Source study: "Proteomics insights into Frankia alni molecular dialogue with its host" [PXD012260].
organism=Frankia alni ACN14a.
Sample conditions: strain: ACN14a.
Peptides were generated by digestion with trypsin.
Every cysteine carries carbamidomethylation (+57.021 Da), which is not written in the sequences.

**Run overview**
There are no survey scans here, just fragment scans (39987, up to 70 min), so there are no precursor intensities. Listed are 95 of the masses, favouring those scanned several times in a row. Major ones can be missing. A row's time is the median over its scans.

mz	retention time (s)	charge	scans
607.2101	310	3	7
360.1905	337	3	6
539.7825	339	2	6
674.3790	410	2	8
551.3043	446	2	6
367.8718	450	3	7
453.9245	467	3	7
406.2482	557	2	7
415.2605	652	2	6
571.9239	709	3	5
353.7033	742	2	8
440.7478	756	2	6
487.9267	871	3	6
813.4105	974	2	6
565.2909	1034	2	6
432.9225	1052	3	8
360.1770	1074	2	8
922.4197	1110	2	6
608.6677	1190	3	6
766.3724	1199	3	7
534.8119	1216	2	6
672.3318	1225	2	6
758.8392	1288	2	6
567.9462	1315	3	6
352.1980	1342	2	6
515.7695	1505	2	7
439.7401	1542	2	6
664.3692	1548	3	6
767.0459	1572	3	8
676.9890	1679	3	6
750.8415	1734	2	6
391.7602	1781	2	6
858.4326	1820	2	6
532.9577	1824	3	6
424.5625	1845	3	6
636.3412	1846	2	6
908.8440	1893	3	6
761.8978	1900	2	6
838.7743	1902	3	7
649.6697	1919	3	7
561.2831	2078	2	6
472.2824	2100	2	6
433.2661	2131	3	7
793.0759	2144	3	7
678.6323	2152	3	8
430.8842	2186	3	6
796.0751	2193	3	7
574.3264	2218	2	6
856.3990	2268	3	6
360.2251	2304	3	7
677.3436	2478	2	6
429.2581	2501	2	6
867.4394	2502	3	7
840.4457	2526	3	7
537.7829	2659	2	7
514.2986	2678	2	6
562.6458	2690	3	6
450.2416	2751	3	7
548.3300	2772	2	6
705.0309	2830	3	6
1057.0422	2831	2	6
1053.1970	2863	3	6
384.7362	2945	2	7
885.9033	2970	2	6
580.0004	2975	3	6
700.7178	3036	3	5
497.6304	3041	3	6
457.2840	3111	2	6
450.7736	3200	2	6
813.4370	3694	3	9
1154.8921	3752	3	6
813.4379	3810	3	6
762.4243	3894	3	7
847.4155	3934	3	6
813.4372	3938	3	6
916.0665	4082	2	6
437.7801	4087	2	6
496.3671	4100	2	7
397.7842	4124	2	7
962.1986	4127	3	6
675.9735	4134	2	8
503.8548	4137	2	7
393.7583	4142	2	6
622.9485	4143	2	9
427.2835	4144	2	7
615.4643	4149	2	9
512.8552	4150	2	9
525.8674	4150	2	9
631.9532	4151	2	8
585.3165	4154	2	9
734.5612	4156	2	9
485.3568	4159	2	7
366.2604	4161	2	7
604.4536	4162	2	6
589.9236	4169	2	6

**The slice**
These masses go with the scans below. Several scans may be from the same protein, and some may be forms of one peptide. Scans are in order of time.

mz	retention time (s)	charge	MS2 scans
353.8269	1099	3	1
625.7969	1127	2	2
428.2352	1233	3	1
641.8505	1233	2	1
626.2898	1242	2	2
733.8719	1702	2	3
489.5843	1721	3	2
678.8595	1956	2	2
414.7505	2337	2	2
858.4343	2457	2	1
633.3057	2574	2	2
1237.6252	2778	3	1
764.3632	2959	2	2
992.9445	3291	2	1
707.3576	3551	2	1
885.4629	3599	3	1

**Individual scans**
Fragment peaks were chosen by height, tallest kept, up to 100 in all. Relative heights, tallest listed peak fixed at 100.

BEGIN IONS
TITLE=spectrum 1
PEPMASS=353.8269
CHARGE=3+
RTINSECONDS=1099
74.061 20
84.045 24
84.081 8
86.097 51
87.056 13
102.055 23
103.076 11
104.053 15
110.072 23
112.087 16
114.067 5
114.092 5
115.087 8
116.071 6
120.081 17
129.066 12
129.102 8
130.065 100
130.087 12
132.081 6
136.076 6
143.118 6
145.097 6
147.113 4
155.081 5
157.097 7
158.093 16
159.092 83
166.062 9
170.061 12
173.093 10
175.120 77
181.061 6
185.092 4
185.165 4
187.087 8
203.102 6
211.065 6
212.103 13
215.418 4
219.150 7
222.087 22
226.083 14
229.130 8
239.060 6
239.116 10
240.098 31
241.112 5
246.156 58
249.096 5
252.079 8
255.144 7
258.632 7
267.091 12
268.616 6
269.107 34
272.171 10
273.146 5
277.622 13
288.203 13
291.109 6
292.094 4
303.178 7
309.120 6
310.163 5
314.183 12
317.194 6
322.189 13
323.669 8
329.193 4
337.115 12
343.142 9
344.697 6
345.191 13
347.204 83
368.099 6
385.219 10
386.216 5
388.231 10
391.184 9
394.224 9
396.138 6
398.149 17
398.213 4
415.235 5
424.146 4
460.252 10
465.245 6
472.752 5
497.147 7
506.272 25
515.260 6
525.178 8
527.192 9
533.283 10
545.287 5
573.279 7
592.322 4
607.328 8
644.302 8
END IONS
Rank 1: MHEEWTAR
Conf.: 99%
Fragment ions:
- 74.061: imm T
- 84.045: imm E-H2O
- 102.055: imm E
- 104.053: imm M
- 110.072: imm H
- 112.087: imm R-NH3
- 158.093: y1-NH3
- 159.092: imm W
- 175.120: y1
- 229.130: y2-NH3
- 241.112: a2
- 246.156: y2
- 258.632: y4-NH3++
- 269.107: b2
- 329.193: y3-H2O
- 347.204: y3
- 398.149: b3
- 527.192: b4
- 533.283: y4

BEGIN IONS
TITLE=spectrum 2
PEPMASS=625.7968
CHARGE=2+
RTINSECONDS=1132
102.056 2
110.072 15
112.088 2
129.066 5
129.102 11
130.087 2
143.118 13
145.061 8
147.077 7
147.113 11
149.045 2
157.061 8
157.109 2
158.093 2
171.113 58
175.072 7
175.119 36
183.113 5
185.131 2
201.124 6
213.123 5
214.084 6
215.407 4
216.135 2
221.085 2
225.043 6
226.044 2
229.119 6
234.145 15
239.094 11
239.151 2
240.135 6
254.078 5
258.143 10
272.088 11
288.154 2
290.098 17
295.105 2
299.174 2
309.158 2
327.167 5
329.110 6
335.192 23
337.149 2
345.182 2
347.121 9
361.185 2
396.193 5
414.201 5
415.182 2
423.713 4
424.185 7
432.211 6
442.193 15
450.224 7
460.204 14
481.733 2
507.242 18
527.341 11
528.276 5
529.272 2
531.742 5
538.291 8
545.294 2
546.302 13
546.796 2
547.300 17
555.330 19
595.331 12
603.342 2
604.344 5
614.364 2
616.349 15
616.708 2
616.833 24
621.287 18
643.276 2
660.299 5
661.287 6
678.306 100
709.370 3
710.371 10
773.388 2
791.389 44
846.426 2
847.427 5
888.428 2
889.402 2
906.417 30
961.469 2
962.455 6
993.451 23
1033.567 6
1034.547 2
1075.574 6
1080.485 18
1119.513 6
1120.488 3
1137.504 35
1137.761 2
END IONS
Rank 1: LGSSDLGNGDTSK
Conf.: 99%
Fragment ions:
- 129.102: y1-H2O
- 130.087: y1-NH3
- 143.118: a2
- 145.061: int GS
- 147.077: int SS-CO
- 147.113: y1
- 157.061: int SS-H2O
- 171.113: b2
- 175.072: int SS
- 201.124: int DL-CO
- 216.135: y2-H2O
- 229.119: int DL
- 234.145: y2
- 240.135: b3-H2O
- 258.143: b3
- 272.088: int SSD-H2O
- 290.098: int SSD
- 327.167: b4-H2O
- 335.192: y3
- 347.121: int GSSD
- 432.211: y4-H2O
- 442.193: b5-H2O
- 450.224: y4
- 460.204: b5
- 507.242: y5
- 531.742: y11-H2O++
- 621.287: y6
- 660.299: y7-H2O
- 678.306: y7
- 791.389: y8
- 906.417: y9
- 993.451: y10
- 1080.485: y11
- 1137.504: y12

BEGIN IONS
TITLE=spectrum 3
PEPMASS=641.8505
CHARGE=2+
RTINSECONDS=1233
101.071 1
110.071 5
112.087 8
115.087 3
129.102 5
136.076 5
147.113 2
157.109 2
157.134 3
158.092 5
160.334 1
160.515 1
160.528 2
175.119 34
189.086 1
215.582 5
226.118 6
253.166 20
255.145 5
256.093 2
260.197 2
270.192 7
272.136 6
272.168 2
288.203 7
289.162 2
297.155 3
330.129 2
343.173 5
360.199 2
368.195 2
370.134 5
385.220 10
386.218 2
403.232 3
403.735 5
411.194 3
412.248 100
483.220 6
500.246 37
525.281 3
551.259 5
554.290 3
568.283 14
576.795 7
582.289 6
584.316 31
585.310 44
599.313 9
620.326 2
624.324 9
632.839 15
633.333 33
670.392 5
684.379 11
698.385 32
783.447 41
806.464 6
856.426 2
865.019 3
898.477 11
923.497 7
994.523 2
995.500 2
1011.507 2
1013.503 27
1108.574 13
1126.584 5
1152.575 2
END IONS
Rank 1: LRDDVVPQANR
Conf.: 90%
Fragment ions:
- 101.071: imm Q
- 112.087: imm R-NH3
- 157.109: y1-H2O
- 158.092: y1-NH3
- 175.119: y1
- 226.118: int PQ
- 253.166: b2-NH3
- 270.192: b2
- 272.136: y2-NH3
- 289.162: y2
- 297.155: int PQA
- 330.129: int DDV
- 343.173: y3-NH3
- 360.199: y3
- 368.195: b3-NH3
- 385.220: b3
- 483.220: b4-NH3
- 500.246: b4
- 568.283: y5-NH3
- 576.795: y10-NH3++
- 582.289: b5-NH3
- 585.310: y5
- 599.313: b5
- 632.839: precursor-H2O++
- 633.333: precursor-NH3++
- 670.392: a6
- 684.379: y6
- 698.385: b6
- 783.447: y7
- 898.477: y8
- 923.497: b8
- 994.523: b9
- 995.500: y9-H2O
- 1013.503: y9
- 1108.574: b10
- 1152.575: y10-NH3

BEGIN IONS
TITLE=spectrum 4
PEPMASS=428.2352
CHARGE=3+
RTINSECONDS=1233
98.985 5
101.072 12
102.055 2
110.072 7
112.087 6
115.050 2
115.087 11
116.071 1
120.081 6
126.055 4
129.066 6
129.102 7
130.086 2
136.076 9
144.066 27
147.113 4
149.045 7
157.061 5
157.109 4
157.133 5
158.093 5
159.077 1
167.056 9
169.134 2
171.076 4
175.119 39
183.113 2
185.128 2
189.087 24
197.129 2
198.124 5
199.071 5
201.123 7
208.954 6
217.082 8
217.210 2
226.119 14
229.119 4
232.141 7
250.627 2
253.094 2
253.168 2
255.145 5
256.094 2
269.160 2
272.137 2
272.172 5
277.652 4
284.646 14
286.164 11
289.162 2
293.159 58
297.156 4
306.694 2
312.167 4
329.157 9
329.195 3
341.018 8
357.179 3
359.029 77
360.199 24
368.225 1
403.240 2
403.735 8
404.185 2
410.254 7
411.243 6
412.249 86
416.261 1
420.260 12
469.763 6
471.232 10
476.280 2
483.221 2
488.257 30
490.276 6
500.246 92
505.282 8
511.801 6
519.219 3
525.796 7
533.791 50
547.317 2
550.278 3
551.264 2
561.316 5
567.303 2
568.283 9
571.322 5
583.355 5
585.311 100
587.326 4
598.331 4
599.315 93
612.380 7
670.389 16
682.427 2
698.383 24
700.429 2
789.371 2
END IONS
Same neutral mass as scan 3, in a different charge state and at about the same time. Shared peaks include that scan's b4, b5, b6, y1, y2, y3 and y5.
Rank 1: LRDDVVPQANR
Conf.: 99%
Fragment ions:
- 101.072: imm Q
- 112.087: imm R-NH3
- 157.109: y1-H2O
- 158.093: y1-NH3
- 169.134: int VP-CO
- 175.119: y1
- 197.129: int VP
- 198.124: int PQ-CO
- 226.119: int PQ
- 250.627: b4++
- 253.168: b2-NH3
- 272.137: y2-NH3
- 284.646: y5-NH3++
- 289.162: y2
- 293.159: y5++
- 297.156: int PQA
- 360.199: y3
- 471.232: y4-NH3
- 483.221: b4-NH3
- 488.257: y4
- 500.246: b4
- 568.283: y5-NH3
- 571.322: a5
- 585.311: y5
- 599.315: b5
- 670.389: a6
- 698.383: b6

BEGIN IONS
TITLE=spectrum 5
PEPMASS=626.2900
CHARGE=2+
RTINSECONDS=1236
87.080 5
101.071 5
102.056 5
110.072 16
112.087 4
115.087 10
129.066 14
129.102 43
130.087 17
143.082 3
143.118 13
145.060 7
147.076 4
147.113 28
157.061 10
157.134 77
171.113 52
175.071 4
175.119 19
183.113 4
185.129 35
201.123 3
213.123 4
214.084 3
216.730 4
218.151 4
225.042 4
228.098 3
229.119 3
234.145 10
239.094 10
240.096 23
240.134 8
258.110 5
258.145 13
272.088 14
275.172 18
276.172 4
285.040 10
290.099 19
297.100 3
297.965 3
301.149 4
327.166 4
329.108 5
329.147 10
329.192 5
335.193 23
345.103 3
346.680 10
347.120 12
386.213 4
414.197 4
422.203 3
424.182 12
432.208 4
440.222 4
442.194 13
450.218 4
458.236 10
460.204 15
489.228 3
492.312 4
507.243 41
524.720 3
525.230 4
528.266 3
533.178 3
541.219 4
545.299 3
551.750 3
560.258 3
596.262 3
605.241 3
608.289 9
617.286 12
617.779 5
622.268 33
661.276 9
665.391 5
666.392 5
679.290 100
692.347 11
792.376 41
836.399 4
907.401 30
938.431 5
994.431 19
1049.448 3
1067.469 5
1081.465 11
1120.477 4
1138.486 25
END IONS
Compared with scan 2, this peptide measures about 0.99 Da heavier. Shared peaks include that scan's b2, b3, b5, y1, y2, y3, y4 and y5. Moved by the same mass: that scan's y6 to 622.268, y7 to 679.290, y8 to 792.376, y9 to 907.401, y10 to 994.431.
Rank 1: LGSSDLGN[Deamidated]GDTSK
Conf.: 99%
Fragment ions:
- 129.102: y1-H2O
- 130.087: y1-NH3
- 143.118: a2
- 145.060: int GS
- 147.076: int SS-CO
- 147.113: y1
- 157.061: int SS-H2O
- 171.113: b2
- 175.071: int SS
- 201.123: int DL-CO
- 229.119: int DL
- 234.145: y2
- 240.134: b3-H2O
- 258.145: b3
- 272.088: int SSD-H2O
- 290.099: int SSD
- 327.166: b4-H2O
- 335.193: y3
- 345.103: int GN[Deamidated]GD
- 347.120: int GSSD
- 432.208: y4-H2O
- 442.194: b5-H2O
- 450.218: y4
- 460.204: b5
- 489.228: y5-H2O
- 507.243: y5
- 605.241: y6-NH3
- 617.286: precursor-H2O++
- 617.779: precursor-NH3++
- 622.268: y6
- 661.276: y7-H2O
- 679.290: y7
- 792.376: y8
- 907.401: y9
- 994.431: y10
- 1081.465: y11
- 1120.477: y12-H2O
- 1138.486: y12

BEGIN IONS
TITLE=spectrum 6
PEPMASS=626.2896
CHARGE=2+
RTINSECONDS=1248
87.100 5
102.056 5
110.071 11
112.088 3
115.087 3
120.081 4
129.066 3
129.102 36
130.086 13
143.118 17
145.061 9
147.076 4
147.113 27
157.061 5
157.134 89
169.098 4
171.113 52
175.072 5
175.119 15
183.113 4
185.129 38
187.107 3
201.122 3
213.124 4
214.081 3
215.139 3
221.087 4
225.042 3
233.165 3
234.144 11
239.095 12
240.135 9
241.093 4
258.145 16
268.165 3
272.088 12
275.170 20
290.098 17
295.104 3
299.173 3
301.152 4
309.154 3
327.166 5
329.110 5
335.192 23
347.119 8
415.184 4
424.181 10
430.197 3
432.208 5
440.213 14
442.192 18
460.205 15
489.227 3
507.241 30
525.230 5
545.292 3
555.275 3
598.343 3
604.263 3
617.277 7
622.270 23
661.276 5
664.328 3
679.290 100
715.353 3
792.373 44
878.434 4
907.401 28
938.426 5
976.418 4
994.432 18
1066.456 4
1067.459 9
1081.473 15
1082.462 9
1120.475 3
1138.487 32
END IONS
Same precursor as scan 5 and at about the same time. Recurring here: that scan's y5, y6, y7, y8, y9, y10, y11 and y12.
Rank 1: LGSSDLGN[Deamidated]GDTSK
Conf.: 99%
Fragment ions:
- 129.102: y1-H2O
- 130.086: y1-NH3
- 143.118: a2
- 145.061: int GS
- 147.076: int SS-CO
- 147.113: y1
- 157.061: int SS-H2O
- 171.113: b2
- 175.072: int SS
- 234.144: y2
- 240.135: b3-H2O
- 258.145: b3
- 272.088: int SSD-H2O
- 290.098: int SSD
- 327.166: b4-H2O
- 335.192: y3
- 347.119: int GSSD
- 432.208: y4-H2O
- 442.192: b5-H2O
- 460.205: b5
- 489.227: y5-H2O
- 507.241: y5
- 555.275: b6-H2O
- 604.263: y6-H2O
- 622.270: y6
- 661.276: y7-H2O
- 679.290: y7
- 792.373: y8
- 907.401: y9
- 976.418: y10-H2O
- 994.432: y10
- 1081.473: y11
- 1120.475: y12-H2O
- 1138.487: y12

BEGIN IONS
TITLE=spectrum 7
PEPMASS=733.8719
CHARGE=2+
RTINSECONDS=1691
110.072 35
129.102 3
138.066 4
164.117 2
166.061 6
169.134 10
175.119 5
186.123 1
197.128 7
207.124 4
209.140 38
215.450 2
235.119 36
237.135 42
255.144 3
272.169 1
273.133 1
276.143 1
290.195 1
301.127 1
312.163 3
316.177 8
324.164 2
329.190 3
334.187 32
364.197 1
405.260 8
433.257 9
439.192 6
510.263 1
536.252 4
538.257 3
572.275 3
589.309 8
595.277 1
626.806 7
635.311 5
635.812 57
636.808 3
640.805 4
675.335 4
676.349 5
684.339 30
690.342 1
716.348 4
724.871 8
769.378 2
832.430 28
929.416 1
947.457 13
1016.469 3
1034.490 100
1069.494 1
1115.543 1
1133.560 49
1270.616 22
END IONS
Rank 1: VPHVSDVGSPYGPR
Conf.: 99%
Fragment ions:
- 110.072: imm H
- 169.134: a2
- 175.119: y1
- 197.128: b2
- 207.124: int PH-CO
- 209.140: int HV-CO
- 235.119: int PH
- 237.135: int HV
- 255.144: y2-NH3
- 272.169: y2
- 312.163: y3-NH3
- 316.177: b3-H2O
- 324.164: int HVS
- 329.190: y3
- 334.187: b3
- 405.260: a4
- 433.257: b4
- 439.192: int HVSD
- 589.309: y5
- 626.806: y12-H2O++
- 635.311: b6
- 635.812: y12++
- 675.335: y13-H2O++
- 684.339: y13++
- 724.871: precursor-H2O++
- 832.430: y8
- 947.457: y9
- 1034.490: y10
- 1115.543: y11-H2O
- 1133.560: y11
- 1270.616: y12

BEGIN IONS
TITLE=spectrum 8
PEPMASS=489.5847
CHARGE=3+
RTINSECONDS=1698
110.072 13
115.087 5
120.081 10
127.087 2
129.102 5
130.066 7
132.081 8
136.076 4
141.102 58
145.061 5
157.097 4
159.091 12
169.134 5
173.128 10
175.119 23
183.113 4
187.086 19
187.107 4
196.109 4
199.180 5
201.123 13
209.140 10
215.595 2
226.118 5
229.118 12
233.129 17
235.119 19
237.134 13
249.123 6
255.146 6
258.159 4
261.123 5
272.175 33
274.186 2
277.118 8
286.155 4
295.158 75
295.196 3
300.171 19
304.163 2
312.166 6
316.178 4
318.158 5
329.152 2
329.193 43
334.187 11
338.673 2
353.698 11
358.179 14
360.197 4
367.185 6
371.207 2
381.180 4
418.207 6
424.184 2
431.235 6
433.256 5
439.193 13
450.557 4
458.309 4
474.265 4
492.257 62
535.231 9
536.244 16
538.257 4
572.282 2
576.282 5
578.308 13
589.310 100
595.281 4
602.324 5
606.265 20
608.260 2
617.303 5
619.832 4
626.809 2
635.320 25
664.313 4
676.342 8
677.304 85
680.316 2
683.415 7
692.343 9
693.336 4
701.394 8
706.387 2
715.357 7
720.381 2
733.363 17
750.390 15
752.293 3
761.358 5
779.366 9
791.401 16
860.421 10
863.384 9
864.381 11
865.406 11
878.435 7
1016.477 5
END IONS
Same neutral mass as scan 7, in a different charge state and at about the same time. Shared peaks include scan 7's b3, b4, b6, y1, y2, y3 and y5.
Rank 1: VPHVSDVGSPYGPR
Conf.: 99%
Fragment ions:
- 110.072: imm H
- 129.102: int VG-CO
- 136.076: imm Y
- 145.061: int GS
- 157.097: int VG
- 169.134: a2
- 175.119: y1
- 187.107: int VS
- 209.140: int HV-CO
- 233.129: int PY-CO
- 235.119: int PH
- 237.134: int HV
- 255.146: y2-NH3
- 261.123: int PY
- 272.175: y2
- 295.158: y5++
- 312.166: y3-NH3
- 316.178: b3-H2O
- 318.158: b6++
- 329.193: y3
- 334.187: b3
- 338.673: y6++
- 358.179: y7-H2O++
- 367.185: y7++
- 433.256: b4
- 439.193: int HVSD
- 492.257: y4
- 536.244: int PHVSD
- 572.282: y5-NH3
- 589.310: y5
- 617.303: b6-H2O
- 626.809: y12-H2O++
- 635.320: b6
- 676.342: y6
- 715.357: y7-H2O
- 733.363: y7
- 791.401: b8
- 860.421: b9-H2O
- 878.435: b9
- 1016.477: y10-H2O

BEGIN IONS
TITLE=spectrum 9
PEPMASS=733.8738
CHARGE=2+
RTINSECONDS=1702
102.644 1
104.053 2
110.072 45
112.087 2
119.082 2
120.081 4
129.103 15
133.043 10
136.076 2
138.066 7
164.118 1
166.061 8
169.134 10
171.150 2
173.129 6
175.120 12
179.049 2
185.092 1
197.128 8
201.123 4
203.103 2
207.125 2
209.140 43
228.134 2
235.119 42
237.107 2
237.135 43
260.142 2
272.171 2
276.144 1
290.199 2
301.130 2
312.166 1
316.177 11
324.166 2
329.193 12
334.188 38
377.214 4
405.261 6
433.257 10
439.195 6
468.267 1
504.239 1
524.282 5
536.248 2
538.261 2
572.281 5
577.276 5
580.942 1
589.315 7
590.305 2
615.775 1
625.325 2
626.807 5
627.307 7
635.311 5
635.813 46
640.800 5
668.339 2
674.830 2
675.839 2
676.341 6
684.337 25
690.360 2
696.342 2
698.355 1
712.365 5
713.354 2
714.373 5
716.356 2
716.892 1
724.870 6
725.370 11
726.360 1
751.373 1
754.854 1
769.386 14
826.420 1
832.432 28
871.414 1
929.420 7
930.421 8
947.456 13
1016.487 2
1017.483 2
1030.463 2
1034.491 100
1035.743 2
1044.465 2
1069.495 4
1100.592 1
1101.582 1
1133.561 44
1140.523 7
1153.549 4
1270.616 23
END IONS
Same neutral mass as scan 8, in a different charge state and at about the same time. The peaks in common include scan 8's b3, b4, b6, y1, y2, y3, y5 and y6.
Rank 1: VPHVSDVGSPYGPR
Conf.: 99%
Fragment ions:
- 110.072: imm H
- 112.087: imm R-NH3
- 136.076: imm Y
- 169.134: a2
- 175.120: y1
- 185.092: int SP
- 197.128: b2
- 207.125: int PH-CO
- 209.140: int HV-CO
- 235.119: int PH
- 237.135: int HV
- 272.171: y2
- 312.166: y3-NH3
- 316.177: b3-H2O
- 324.166: int HVS
- 329.193: y3
- 334.188: b3
- 405.261: a4
- 433.257: b4
- 439.195: int HVSD
- 536.248: int PHVSD
- 572.281: y5-NH3
- 589.315: y5
- 626.807: y12-H2O++
- 627.307: y12-H2O++ isotope
- 635.311: b6
- 635.813: y12++
- 676.341: y6
- 684.337: y13++
- 724.870: precursor-H2O++
- 832.432: y8
- 947.456: y9
- 1016.487: y10-H2O
- 1017.483: y10-H2O isotope
- 1034.491: y10
- 1133.561: y11
- 1270.616: y12

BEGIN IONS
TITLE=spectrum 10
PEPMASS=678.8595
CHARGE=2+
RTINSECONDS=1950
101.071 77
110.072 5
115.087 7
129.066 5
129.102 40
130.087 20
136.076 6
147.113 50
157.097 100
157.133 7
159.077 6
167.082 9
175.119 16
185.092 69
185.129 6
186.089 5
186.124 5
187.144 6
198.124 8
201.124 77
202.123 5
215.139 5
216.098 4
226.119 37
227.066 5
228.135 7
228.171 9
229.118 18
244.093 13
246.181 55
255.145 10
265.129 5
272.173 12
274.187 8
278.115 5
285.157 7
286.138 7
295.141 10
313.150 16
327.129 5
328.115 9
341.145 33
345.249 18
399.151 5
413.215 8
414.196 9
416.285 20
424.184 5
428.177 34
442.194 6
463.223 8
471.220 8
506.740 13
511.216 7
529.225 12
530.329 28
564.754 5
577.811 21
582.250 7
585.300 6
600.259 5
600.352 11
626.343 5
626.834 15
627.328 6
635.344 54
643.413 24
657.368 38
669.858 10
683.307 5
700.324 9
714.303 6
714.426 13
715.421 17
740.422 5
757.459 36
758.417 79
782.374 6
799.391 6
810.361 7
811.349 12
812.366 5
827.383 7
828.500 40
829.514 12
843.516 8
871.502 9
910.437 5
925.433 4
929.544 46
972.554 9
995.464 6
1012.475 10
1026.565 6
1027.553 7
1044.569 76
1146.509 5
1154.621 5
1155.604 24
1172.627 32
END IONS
Rank 1: SPQDTANLNAVVK
Conf.: 99%
Fragment ions:
- 101.071: imm Q
- 129.102: y1-H2O
- 130.087: y1-NH3
- 147.113: y1
- 157.097: a2
- 167.082: b2-H2O
- 185.092: b2
- 186.089: int AN
- 198.124: int PQ-CO
- 216.098: int QD-CO
- 226.119: int PQ
- 228.135: int NL
- 228.171: y2-H2O
- 244.093: int QD
- 246.181: y2
- 285.157: a3
- 295.141: b3-H2O
- 313.150: b3
- 341.145: int PQD
- 345.249: y3
- 413.215: int ANLN
- 416.285: y4
- 428.177: b4
- 442.194: int PQDT
- 511.216: b5-H2O
- 529.225: b5
- 530.329: y5
- 577.811: y11-H2O++
- 582.250: b6-H2O
- 600.259: b6
- 626.343: y12-H2O++
- 626.834: y12-NH3++
- 635.344: y12++
- 643.413: y6
- 669.858: precursor-H2O++
- 714.303: b7
- 757.459: y7
- 799.391: a8
- 810.361: b8-NH3
- 827.383: b8
- 828.500: y8
- 929.544: y9
- 1012.475: b10
- 1026.565: y10-H2O
- 1044.569: y10
- 1154.621: y11-H2O
- 1155.604: y11-NH3
- 1172.627: y11
Likely co-fragmented peptide: DLGTGKEQSM[Oxidation]TITGGSALPR, charge 3, m/z 679.01; its peaks: y1 175.119, b2 229.118, y2 272.173, b3 286.138, y7 657.368, y8 758.417, y9 871.502

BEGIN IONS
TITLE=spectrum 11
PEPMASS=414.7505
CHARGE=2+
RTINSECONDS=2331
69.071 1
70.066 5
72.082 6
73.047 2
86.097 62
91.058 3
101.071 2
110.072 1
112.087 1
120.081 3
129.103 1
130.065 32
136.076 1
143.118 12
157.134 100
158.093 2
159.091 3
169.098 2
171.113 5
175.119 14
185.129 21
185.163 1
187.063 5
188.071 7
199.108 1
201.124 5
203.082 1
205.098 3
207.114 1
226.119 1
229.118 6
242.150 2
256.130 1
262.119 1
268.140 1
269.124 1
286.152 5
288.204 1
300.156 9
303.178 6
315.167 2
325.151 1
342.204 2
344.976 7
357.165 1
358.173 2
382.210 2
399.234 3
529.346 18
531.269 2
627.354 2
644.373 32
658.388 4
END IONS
Rank 1: no peptide assigned

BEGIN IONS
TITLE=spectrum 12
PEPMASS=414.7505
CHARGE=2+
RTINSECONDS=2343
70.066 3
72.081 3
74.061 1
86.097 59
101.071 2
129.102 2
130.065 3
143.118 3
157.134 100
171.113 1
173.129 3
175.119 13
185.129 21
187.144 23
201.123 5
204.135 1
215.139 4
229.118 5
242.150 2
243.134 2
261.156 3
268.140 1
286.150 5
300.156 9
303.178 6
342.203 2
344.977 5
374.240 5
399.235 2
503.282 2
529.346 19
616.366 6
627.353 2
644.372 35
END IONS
Rank 1: AIDLLQR
Conf.: 45%
Fragment ions:
- 86.097: imm L/I
- 101.071: imm Q
- 157.134: a2
- 175.119: y1
- 185.129: b2
- 201.123: int ID-CO
- 229.118: int ID
- 242.150: int LQ
- 286.150: y2-NH3
- 300.156: b3
- 303.178: y2
- 342.203: int IDL
- 399.235: y3-NH3
- 529.346: y4
- 644.372: y5

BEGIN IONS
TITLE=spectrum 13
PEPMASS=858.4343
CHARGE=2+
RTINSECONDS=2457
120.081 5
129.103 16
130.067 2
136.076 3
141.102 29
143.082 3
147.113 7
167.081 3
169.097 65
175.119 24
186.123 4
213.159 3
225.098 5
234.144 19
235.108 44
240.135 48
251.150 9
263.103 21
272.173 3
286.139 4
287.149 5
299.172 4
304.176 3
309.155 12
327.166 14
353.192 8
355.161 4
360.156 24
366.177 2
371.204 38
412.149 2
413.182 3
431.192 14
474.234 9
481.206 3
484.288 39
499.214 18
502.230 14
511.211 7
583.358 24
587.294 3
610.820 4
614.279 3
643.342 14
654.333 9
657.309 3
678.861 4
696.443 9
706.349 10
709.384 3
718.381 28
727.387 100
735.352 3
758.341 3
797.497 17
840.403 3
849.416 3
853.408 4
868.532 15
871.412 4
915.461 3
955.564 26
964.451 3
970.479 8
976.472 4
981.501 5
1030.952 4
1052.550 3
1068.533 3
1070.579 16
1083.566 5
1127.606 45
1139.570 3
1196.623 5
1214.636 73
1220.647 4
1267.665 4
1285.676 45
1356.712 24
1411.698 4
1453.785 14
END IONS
Rank 1: DFPAASGDSATIVLHSK
Conf.: 99%
Fragment ions:
- 120.081: imm F
- 129.103: y1-H2O
- 141.102: int PA-CO
- 143.082: int AA
- 147.113: y1
- 169.097: int PA
- 213.159: int IV
- 225.098: int HS
- 234.144: y2
- 235.108: a2
- 240.135: int PAA
- 251.150: int LH
- 263.103: b2
- 327.166: int PAAS
- 353.192: y3-H2O
- 360.156: b3
- 371.204: y3
- 413.182: b4-H2O
- 431.192: b4
- 474.234: a5
- 484.288: y4
- 499.214: int PAASGD
- 502.230: b5
- 583.358: y5
- 643.342: y13++
- 678.861: y14++
- 696.443: y6
- 718.381: y15-H2O++
- 727.387: y15++
- 797.497: y7
- 868.532: y8
- 955.564: y9
- 1070.579: y10
- 1127.606: y11
- 1196.623: y12-H2O
- 1214.636: y12
- 1267.665: y13-H2O
- 1285.676: y13
- 1356.712: y14

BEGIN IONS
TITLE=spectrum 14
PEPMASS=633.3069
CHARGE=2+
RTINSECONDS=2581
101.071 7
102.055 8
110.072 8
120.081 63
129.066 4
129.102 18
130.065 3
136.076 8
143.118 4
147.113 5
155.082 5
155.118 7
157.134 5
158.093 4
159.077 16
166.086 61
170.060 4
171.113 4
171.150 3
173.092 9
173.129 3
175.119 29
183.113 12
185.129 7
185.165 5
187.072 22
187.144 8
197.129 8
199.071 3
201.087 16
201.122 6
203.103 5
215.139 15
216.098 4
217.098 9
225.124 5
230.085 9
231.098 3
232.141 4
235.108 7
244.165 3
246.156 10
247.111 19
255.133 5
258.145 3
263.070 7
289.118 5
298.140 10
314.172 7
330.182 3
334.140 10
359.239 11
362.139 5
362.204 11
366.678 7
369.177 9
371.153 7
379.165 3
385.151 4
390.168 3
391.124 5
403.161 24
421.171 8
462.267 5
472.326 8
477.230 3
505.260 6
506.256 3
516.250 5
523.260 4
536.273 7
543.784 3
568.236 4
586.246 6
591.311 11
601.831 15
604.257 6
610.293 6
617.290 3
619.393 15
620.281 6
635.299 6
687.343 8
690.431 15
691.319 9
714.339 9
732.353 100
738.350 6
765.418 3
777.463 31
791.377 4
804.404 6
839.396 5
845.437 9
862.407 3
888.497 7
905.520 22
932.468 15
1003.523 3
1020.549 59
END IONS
Rank 1: DAFSLPGTDSQK
Conf.: 99%
Fragment ions:
- 101.071: imm Q
- 120.081: imm F
- 129.102: y1-H2O
- 147.113: y1
- 159.077: a2
- 187.072: b2
- 258.145: y2-NH3
- 334.140: b3
- 362.204: y3
- 366.678: y7++
- 371.153: int PGTD
- 403.161: b4-H2O
- 421.171: b4
- 477.230: y4
- 516.250: b5-H2O
- 586.246: int PGTDSQ
- 617.290: y6-H2O
- 635.299: y6
- 714.339: y7-H2O
- 732.353: y7
- 845.437: y8
- 932.468: y9
Likely co-fragmented peptide: VM[Oxidation]DQSAFILAR, charge 2, m/z 633.83; its peaks: y1 175.119, y2 246.156, b2 247.111, y3 359.239, b3 362.139, y4 472.326, y5 619.393, y6 690.431, y7 777.463, y8 905.520, y9 1020.549

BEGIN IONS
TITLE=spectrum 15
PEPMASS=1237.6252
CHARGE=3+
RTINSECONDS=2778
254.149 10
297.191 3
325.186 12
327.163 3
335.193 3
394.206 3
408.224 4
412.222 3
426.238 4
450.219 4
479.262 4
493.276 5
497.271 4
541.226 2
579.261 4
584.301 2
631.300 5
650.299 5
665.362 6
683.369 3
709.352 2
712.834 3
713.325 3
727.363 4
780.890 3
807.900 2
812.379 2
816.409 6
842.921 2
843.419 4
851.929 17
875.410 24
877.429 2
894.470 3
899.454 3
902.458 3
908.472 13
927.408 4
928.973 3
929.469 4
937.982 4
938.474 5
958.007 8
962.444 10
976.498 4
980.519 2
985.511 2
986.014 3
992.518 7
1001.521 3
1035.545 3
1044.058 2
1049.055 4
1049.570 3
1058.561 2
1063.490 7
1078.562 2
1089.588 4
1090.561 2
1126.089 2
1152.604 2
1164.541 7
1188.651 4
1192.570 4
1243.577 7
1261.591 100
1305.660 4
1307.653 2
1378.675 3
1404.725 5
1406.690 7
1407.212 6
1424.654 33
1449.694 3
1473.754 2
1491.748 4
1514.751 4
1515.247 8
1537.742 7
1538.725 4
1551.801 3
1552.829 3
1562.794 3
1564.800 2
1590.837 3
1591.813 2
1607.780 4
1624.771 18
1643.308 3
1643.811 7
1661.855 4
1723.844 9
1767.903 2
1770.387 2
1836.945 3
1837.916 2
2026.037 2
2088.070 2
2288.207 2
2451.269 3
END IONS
Rank 1: ATPGVASVSEPRPSPNGQAAIVSLYPTTSPQAEDTSK
Conf.: 99%
Fragment ions:
- 254.149: int PGV
- 325.186: int PGVA
- 327.163: b4
- 335.193: y3
- 408.224: b5-H2O
- 412.222: int PGVAS
- 426.238: b5
- 450.219: y4
- 479.262: b6-H2O
- 497.271: b6
- 541.226: int PQAED
- 579.261: y5
- 584.301: b7
- 631.300: y12++
- 650.299: y6
- 665.362: b8-H2O
- 683.369: b8
- 712.834: y13++
- 875.410: y8
- 899.454: b10
- 902.458: b19++
- 928.973: b20-H2O++
- 929.469: b20-NH3++
- 937.982: b20++
- 962.444: y9
- 985.511: b21-H2O++
- 986.014: b21-NH3++
- 1035.545: b22-NH3++
- 1044.058: b22++
- 1063.490: y10
- 1078.562: b23-H2O++
- 1152.604: b12
- 1164.541: y11
- 1243.577: y12-H2O
- 1261.591: y12
- 1406.690: y27++
- 1424.654: y13
- 1514.751: y29++
- 1515.247: y29++ isotope
- 1537.742: y14
- 1607.780: y31++
- 1624.771: y15
- 1643.308: y32++
- 1643.811: y32++ isotope
- 1723.844: y16
- 1836.945: y17

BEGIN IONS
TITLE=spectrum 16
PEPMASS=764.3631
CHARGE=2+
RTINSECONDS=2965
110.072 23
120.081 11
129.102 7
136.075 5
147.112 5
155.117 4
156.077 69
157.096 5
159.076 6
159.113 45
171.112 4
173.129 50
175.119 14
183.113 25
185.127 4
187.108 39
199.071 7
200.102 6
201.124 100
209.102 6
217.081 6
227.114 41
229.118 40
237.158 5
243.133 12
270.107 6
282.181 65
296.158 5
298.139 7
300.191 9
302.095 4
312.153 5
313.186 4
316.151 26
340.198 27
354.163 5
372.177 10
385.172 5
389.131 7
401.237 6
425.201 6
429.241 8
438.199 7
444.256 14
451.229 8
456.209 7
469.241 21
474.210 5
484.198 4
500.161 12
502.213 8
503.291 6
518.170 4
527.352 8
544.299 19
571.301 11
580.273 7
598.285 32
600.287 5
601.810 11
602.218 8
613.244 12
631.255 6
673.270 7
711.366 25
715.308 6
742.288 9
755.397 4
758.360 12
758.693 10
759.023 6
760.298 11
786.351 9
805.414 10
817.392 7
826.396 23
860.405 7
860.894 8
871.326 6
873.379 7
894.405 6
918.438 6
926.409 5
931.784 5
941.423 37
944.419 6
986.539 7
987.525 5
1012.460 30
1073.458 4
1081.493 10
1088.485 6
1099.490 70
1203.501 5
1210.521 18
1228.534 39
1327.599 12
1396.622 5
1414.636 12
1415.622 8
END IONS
Rank 1: ISVESADDIEELAH
Conf.: 99%
Fragment ions:
- 110.072: imm H
- 156.077: y1
- 159.076: int SA
- 159.113: int SV-CO
- 173.129: a2
- 183.113: b2-H2O
- 185.127: int LA
- 187.108: int SV
- 199.071: int ES-H2O
- 201.124: b2
- 209.102: y2-H2O
- 217.081: int ES
- 227.114: y2
- 229.118: int VE
- 243.133: int IE
- 282.181: b3-H2O
- 298.139: int SVE-H2O
- 300.191: b3
- 316.151: int SVE
- 340.198: y3
- 354.163: int IEE-H2O
- 372.177: int IEE
- 389.131: int SADD
- 451.229: y4-H2O
- 469.241: y4
- 580.273: y5-H2O
- 598.285: y5
- 711.366: y6
- 826.396: y7
- 941.423: y8
- 1012.460: y9
- 1099.490: y10
- 1210.521: y11-H2O
- 1228.534: y11
- 1327.599: y12
- 1396.622: y13-H2O
- 1414.636: y13

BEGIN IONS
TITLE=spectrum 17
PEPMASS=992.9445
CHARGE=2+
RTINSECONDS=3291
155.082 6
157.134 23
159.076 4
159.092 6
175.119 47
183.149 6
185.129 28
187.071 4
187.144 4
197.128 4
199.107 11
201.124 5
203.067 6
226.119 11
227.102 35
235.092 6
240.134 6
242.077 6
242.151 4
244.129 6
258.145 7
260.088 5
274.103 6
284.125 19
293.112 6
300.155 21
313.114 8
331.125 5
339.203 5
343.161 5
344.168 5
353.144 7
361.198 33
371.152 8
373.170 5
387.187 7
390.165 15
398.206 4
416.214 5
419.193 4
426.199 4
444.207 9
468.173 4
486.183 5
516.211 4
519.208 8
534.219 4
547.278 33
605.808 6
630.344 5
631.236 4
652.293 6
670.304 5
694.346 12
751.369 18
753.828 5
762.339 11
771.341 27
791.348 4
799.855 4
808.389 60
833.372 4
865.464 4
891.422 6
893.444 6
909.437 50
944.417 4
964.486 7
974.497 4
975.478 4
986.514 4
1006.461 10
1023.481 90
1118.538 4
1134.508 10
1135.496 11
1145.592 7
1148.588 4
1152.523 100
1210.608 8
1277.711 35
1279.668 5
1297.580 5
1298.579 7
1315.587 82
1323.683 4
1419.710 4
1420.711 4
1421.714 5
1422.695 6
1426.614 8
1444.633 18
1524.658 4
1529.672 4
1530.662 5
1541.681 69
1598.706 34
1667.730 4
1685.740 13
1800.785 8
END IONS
Rank 1: LADSGPEYENTGGFWWR
Conf.: 99%
Fragment ions:
- 155.082: int GP
- 157.134: a2
- 159.076: int TG
- 159.092: imm W
- 175.119: y1
- 185.129: b2
- 187.071: int AD
- 199.107: int PE-CO
- 203.067: int DS
- 227.102: int PE
- 242.077: int DSG-H2O
- 260.088: int DSG
- 274.103: int ADS
- 284.125: int GPE
- 293.112: int EY
- 300.155: b3
- 331.125: int ADSG
- 344.168: y2-NH3
- 361.198: y2
- 387.187: b4
- 390.165: int PEY
- 416.214: a5
- 426.199: b5-H2O
- 444.207: b5
- 519.208: int PEYE
- 547.278: y3
- 652.293: b7-H2O
- 670.304: b7
- 694.346: y4
- 751.369: y5
- 762.339: y12-H2O++
- 771.341: y12++
- 799.855: y13++
- 808.389: y6
- 833.372: b8
- 891.422: y7-H2O
- 909.437: y7
- 1006.461: y8-NH3
- 1023.481: y8
- 1134.508: y9-H2O
- 1135.496: y9-NH3
- 1152.523: y9
- 1297.580: y10-H2O
- 1298.579: y10-H2O isotope
- 1315.587: y10
- 1426.614: y11-H2O
- 1444.633: y11
- 1524.658: y12-NH3
- 1541.681: y12
- 1598.706: y13
- 1667.730: y14-H2O
- 1685.740: y14

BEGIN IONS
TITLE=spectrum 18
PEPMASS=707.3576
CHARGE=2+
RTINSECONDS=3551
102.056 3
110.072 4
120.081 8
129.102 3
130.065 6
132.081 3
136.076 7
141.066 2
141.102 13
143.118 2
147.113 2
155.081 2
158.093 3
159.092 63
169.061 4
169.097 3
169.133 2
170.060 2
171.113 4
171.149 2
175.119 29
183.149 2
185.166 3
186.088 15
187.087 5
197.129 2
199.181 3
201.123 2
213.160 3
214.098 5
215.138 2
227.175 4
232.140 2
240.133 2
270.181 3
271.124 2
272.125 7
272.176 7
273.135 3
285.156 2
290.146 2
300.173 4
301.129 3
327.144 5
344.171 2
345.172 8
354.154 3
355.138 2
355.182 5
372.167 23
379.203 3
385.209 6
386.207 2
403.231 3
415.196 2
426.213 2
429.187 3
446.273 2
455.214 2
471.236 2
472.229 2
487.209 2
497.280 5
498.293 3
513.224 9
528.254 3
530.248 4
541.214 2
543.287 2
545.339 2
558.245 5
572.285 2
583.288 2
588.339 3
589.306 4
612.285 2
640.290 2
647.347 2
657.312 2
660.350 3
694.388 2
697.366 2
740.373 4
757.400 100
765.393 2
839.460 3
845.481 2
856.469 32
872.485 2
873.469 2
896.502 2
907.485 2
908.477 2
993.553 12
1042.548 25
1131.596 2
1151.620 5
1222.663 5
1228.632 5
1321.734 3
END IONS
Rank 1: ANWWVPAWLDR
Conf.: 99%
Fragment ions:
- 141.102: int PA-CO
- 158.093: a2
- 159.092: imm W
- 169.061: b2-NH3
- 169.097: int PA
- 169.133: int VP-CO
- 175.119: y1
- 186.088: b2
- 197.129: int VP
- 273.135: int NW-CO
- 290.146: y2
- 301.129: int NW
- 344.171: a3
- 354.154: b3-H2O
- 355.138: b3-NH3
- 372.167: b3
- 379.203: y6++
- 386.207: y3-NH3
- 403.231: y3
- 487.209: int NWW
- 530.248: a4
- 558.245: b4
- 572.285: y4-NH3
- 583.288: int PAWLD
- 589.306: y4
- 640.290: b5-NH3
- 657.312: b5
- 660.350: y5
- 740.373: y6-NH3
- 757.400: y6
- 856.469: y7
- 1042.548: y8
- 1228.632: y9
Likely co-fragmented peptide: LWDGVLLVAGTPGFFELKR, charge 3, m/z 706.73; its peaks: b2 300.173, b3 415.196, y4 545.339, y7 896.502, y8 993.553, y10 1151.620, y11 1222.663, y12 1321.734

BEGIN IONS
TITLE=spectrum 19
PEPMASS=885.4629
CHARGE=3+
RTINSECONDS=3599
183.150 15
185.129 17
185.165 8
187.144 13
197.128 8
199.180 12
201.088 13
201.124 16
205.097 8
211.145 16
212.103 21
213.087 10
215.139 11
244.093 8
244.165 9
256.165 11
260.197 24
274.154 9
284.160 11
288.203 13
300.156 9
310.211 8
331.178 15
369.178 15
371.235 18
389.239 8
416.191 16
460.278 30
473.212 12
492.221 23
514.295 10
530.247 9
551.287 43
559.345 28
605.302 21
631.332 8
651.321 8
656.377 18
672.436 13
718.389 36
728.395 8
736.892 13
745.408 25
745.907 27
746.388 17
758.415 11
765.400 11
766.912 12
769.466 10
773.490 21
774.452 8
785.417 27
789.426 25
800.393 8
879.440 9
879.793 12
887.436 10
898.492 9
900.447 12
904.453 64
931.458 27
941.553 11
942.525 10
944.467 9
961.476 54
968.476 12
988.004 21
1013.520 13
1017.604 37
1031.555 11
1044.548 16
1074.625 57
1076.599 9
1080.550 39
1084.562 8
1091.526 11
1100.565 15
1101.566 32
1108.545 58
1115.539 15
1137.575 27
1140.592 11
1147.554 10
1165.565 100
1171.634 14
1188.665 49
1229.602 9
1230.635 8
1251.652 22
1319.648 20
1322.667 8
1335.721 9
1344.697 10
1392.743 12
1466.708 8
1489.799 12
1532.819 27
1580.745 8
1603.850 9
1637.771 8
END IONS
Rank 1: RGYDLLADGFGPGFNGPFTIVAEIK
Conf.: 99%
Fragment ions:
- 185.129: int LA
- 187.144: int TI-CO
- 197.128: int TI-H2O
- 201.088: int AE
- 205.097: int GF
- 212.103: int GPG
- 215.139: int TI
- 244.093: int ADG
- 260.197: y2
- 300.156: int LAD
- 389.239: y3
- 416.191: int PGFN
- 460.278: y4
- 473.212: int PGFNG
- 492.221: b4
- 559.345: y5
- 605.302: b5
- 651.321: b13-H2O++
- 672.436: y6
- 718.389: b6
- 736.892: y14-NH3++
- 745.408: y14++
- 745.907: y14++ isotope
- 765.400: y15-NH3++
- 789.426: b7
- 879.793: precursor-NH3+++
- 887.436: b8-NH3
- 904.453: b8
- 961.476: b9
- 1017.604: y9
- 1074.625: y10
- 1080.550: a10
- 1091.526: b10-NH3
- 1108.545: b10
- 1137.575: a11
- 1147.554: b11-H2O
- 1165.565: b11
- 1171.634: y11-NH3
- 1188.665: y11
- 1319.648: b13
- 1335.721: y12
- 1392.743: y13
- 1466.708: b14
- 1489.799: y14
- 1580.745: b15
- 1637.771: b16

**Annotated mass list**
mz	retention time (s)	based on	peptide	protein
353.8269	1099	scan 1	MHEEWTAR	Integral membrane export protein (Q0RQU1)
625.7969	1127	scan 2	LGSSDLGNGDTSK	Integral membrane export protein (Q0RQU1)
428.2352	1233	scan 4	LRDDVVPQANR	Integral membrane export protein (Q0RQU1)
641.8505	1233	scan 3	LRDDVVPQANR	Integral membrane export protein (Q0RQU1)
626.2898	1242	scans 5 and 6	LGSSDLGN[Deamidated]GDTSK	Integral membrane export protein (Q0RQU1)
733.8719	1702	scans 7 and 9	VPHVSDVGSPYGPR	Integral membrane export protein (Q0RQU1)
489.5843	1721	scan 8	VPHVSDVGSPYGPR	Integral membrane export protein (Q0RQU1)
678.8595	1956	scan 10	SPQDTANLNAVVK	Integral membrane export protein (Q0RQU1)
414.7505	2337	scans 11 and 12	AIDLLQR (only a guess)	Integral membrane export protein (Q0RQU1), if the peptide is right
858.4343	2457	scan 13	DFPAASGDSATIVLHSK	Integral membrane export protein (Q0RQU1)
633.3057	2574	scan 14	DAFSLPGTDSQK	Integral membrane export protein (Q0RQU1)
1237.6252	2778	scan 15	ATPGVASVSEPRPSPNGQAAIVSLYPTTSPQAEDTSK	Integral membrane export protein (Q0RQU1)
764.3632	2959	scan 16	ISVESADDIEELAH	Integral membrane export protein (Q0RQU1)
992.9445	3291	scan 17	LADSGPEYENTGGFWWR	Integral membrane export protein (Q0RQU1)
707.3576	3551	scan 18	ANWWVPAWLDR	Integral membrane export protein (Q0RQU1)
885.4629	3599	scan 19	RGYDLLADGFGPGFNGPFTIVAEIK	Integral membrane export protein (Q0RQU1)

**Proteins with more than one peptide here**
- Scans 1, 2, 3, 4, 5, 6, 7, 8, 9, 10, 13, 14, 15, 16, 17, 18 and 19: 12 peptides of Integral membrane export protein (FRAAL1424, Q0RQU1). These scans cover residues 39-50, 58-74, 98-111, 341-357, 389-401, 405-442, 446-482, 487-497, 612-619, 692-702 and 707-720 of its 762 residues. Scan 12 may belong here too.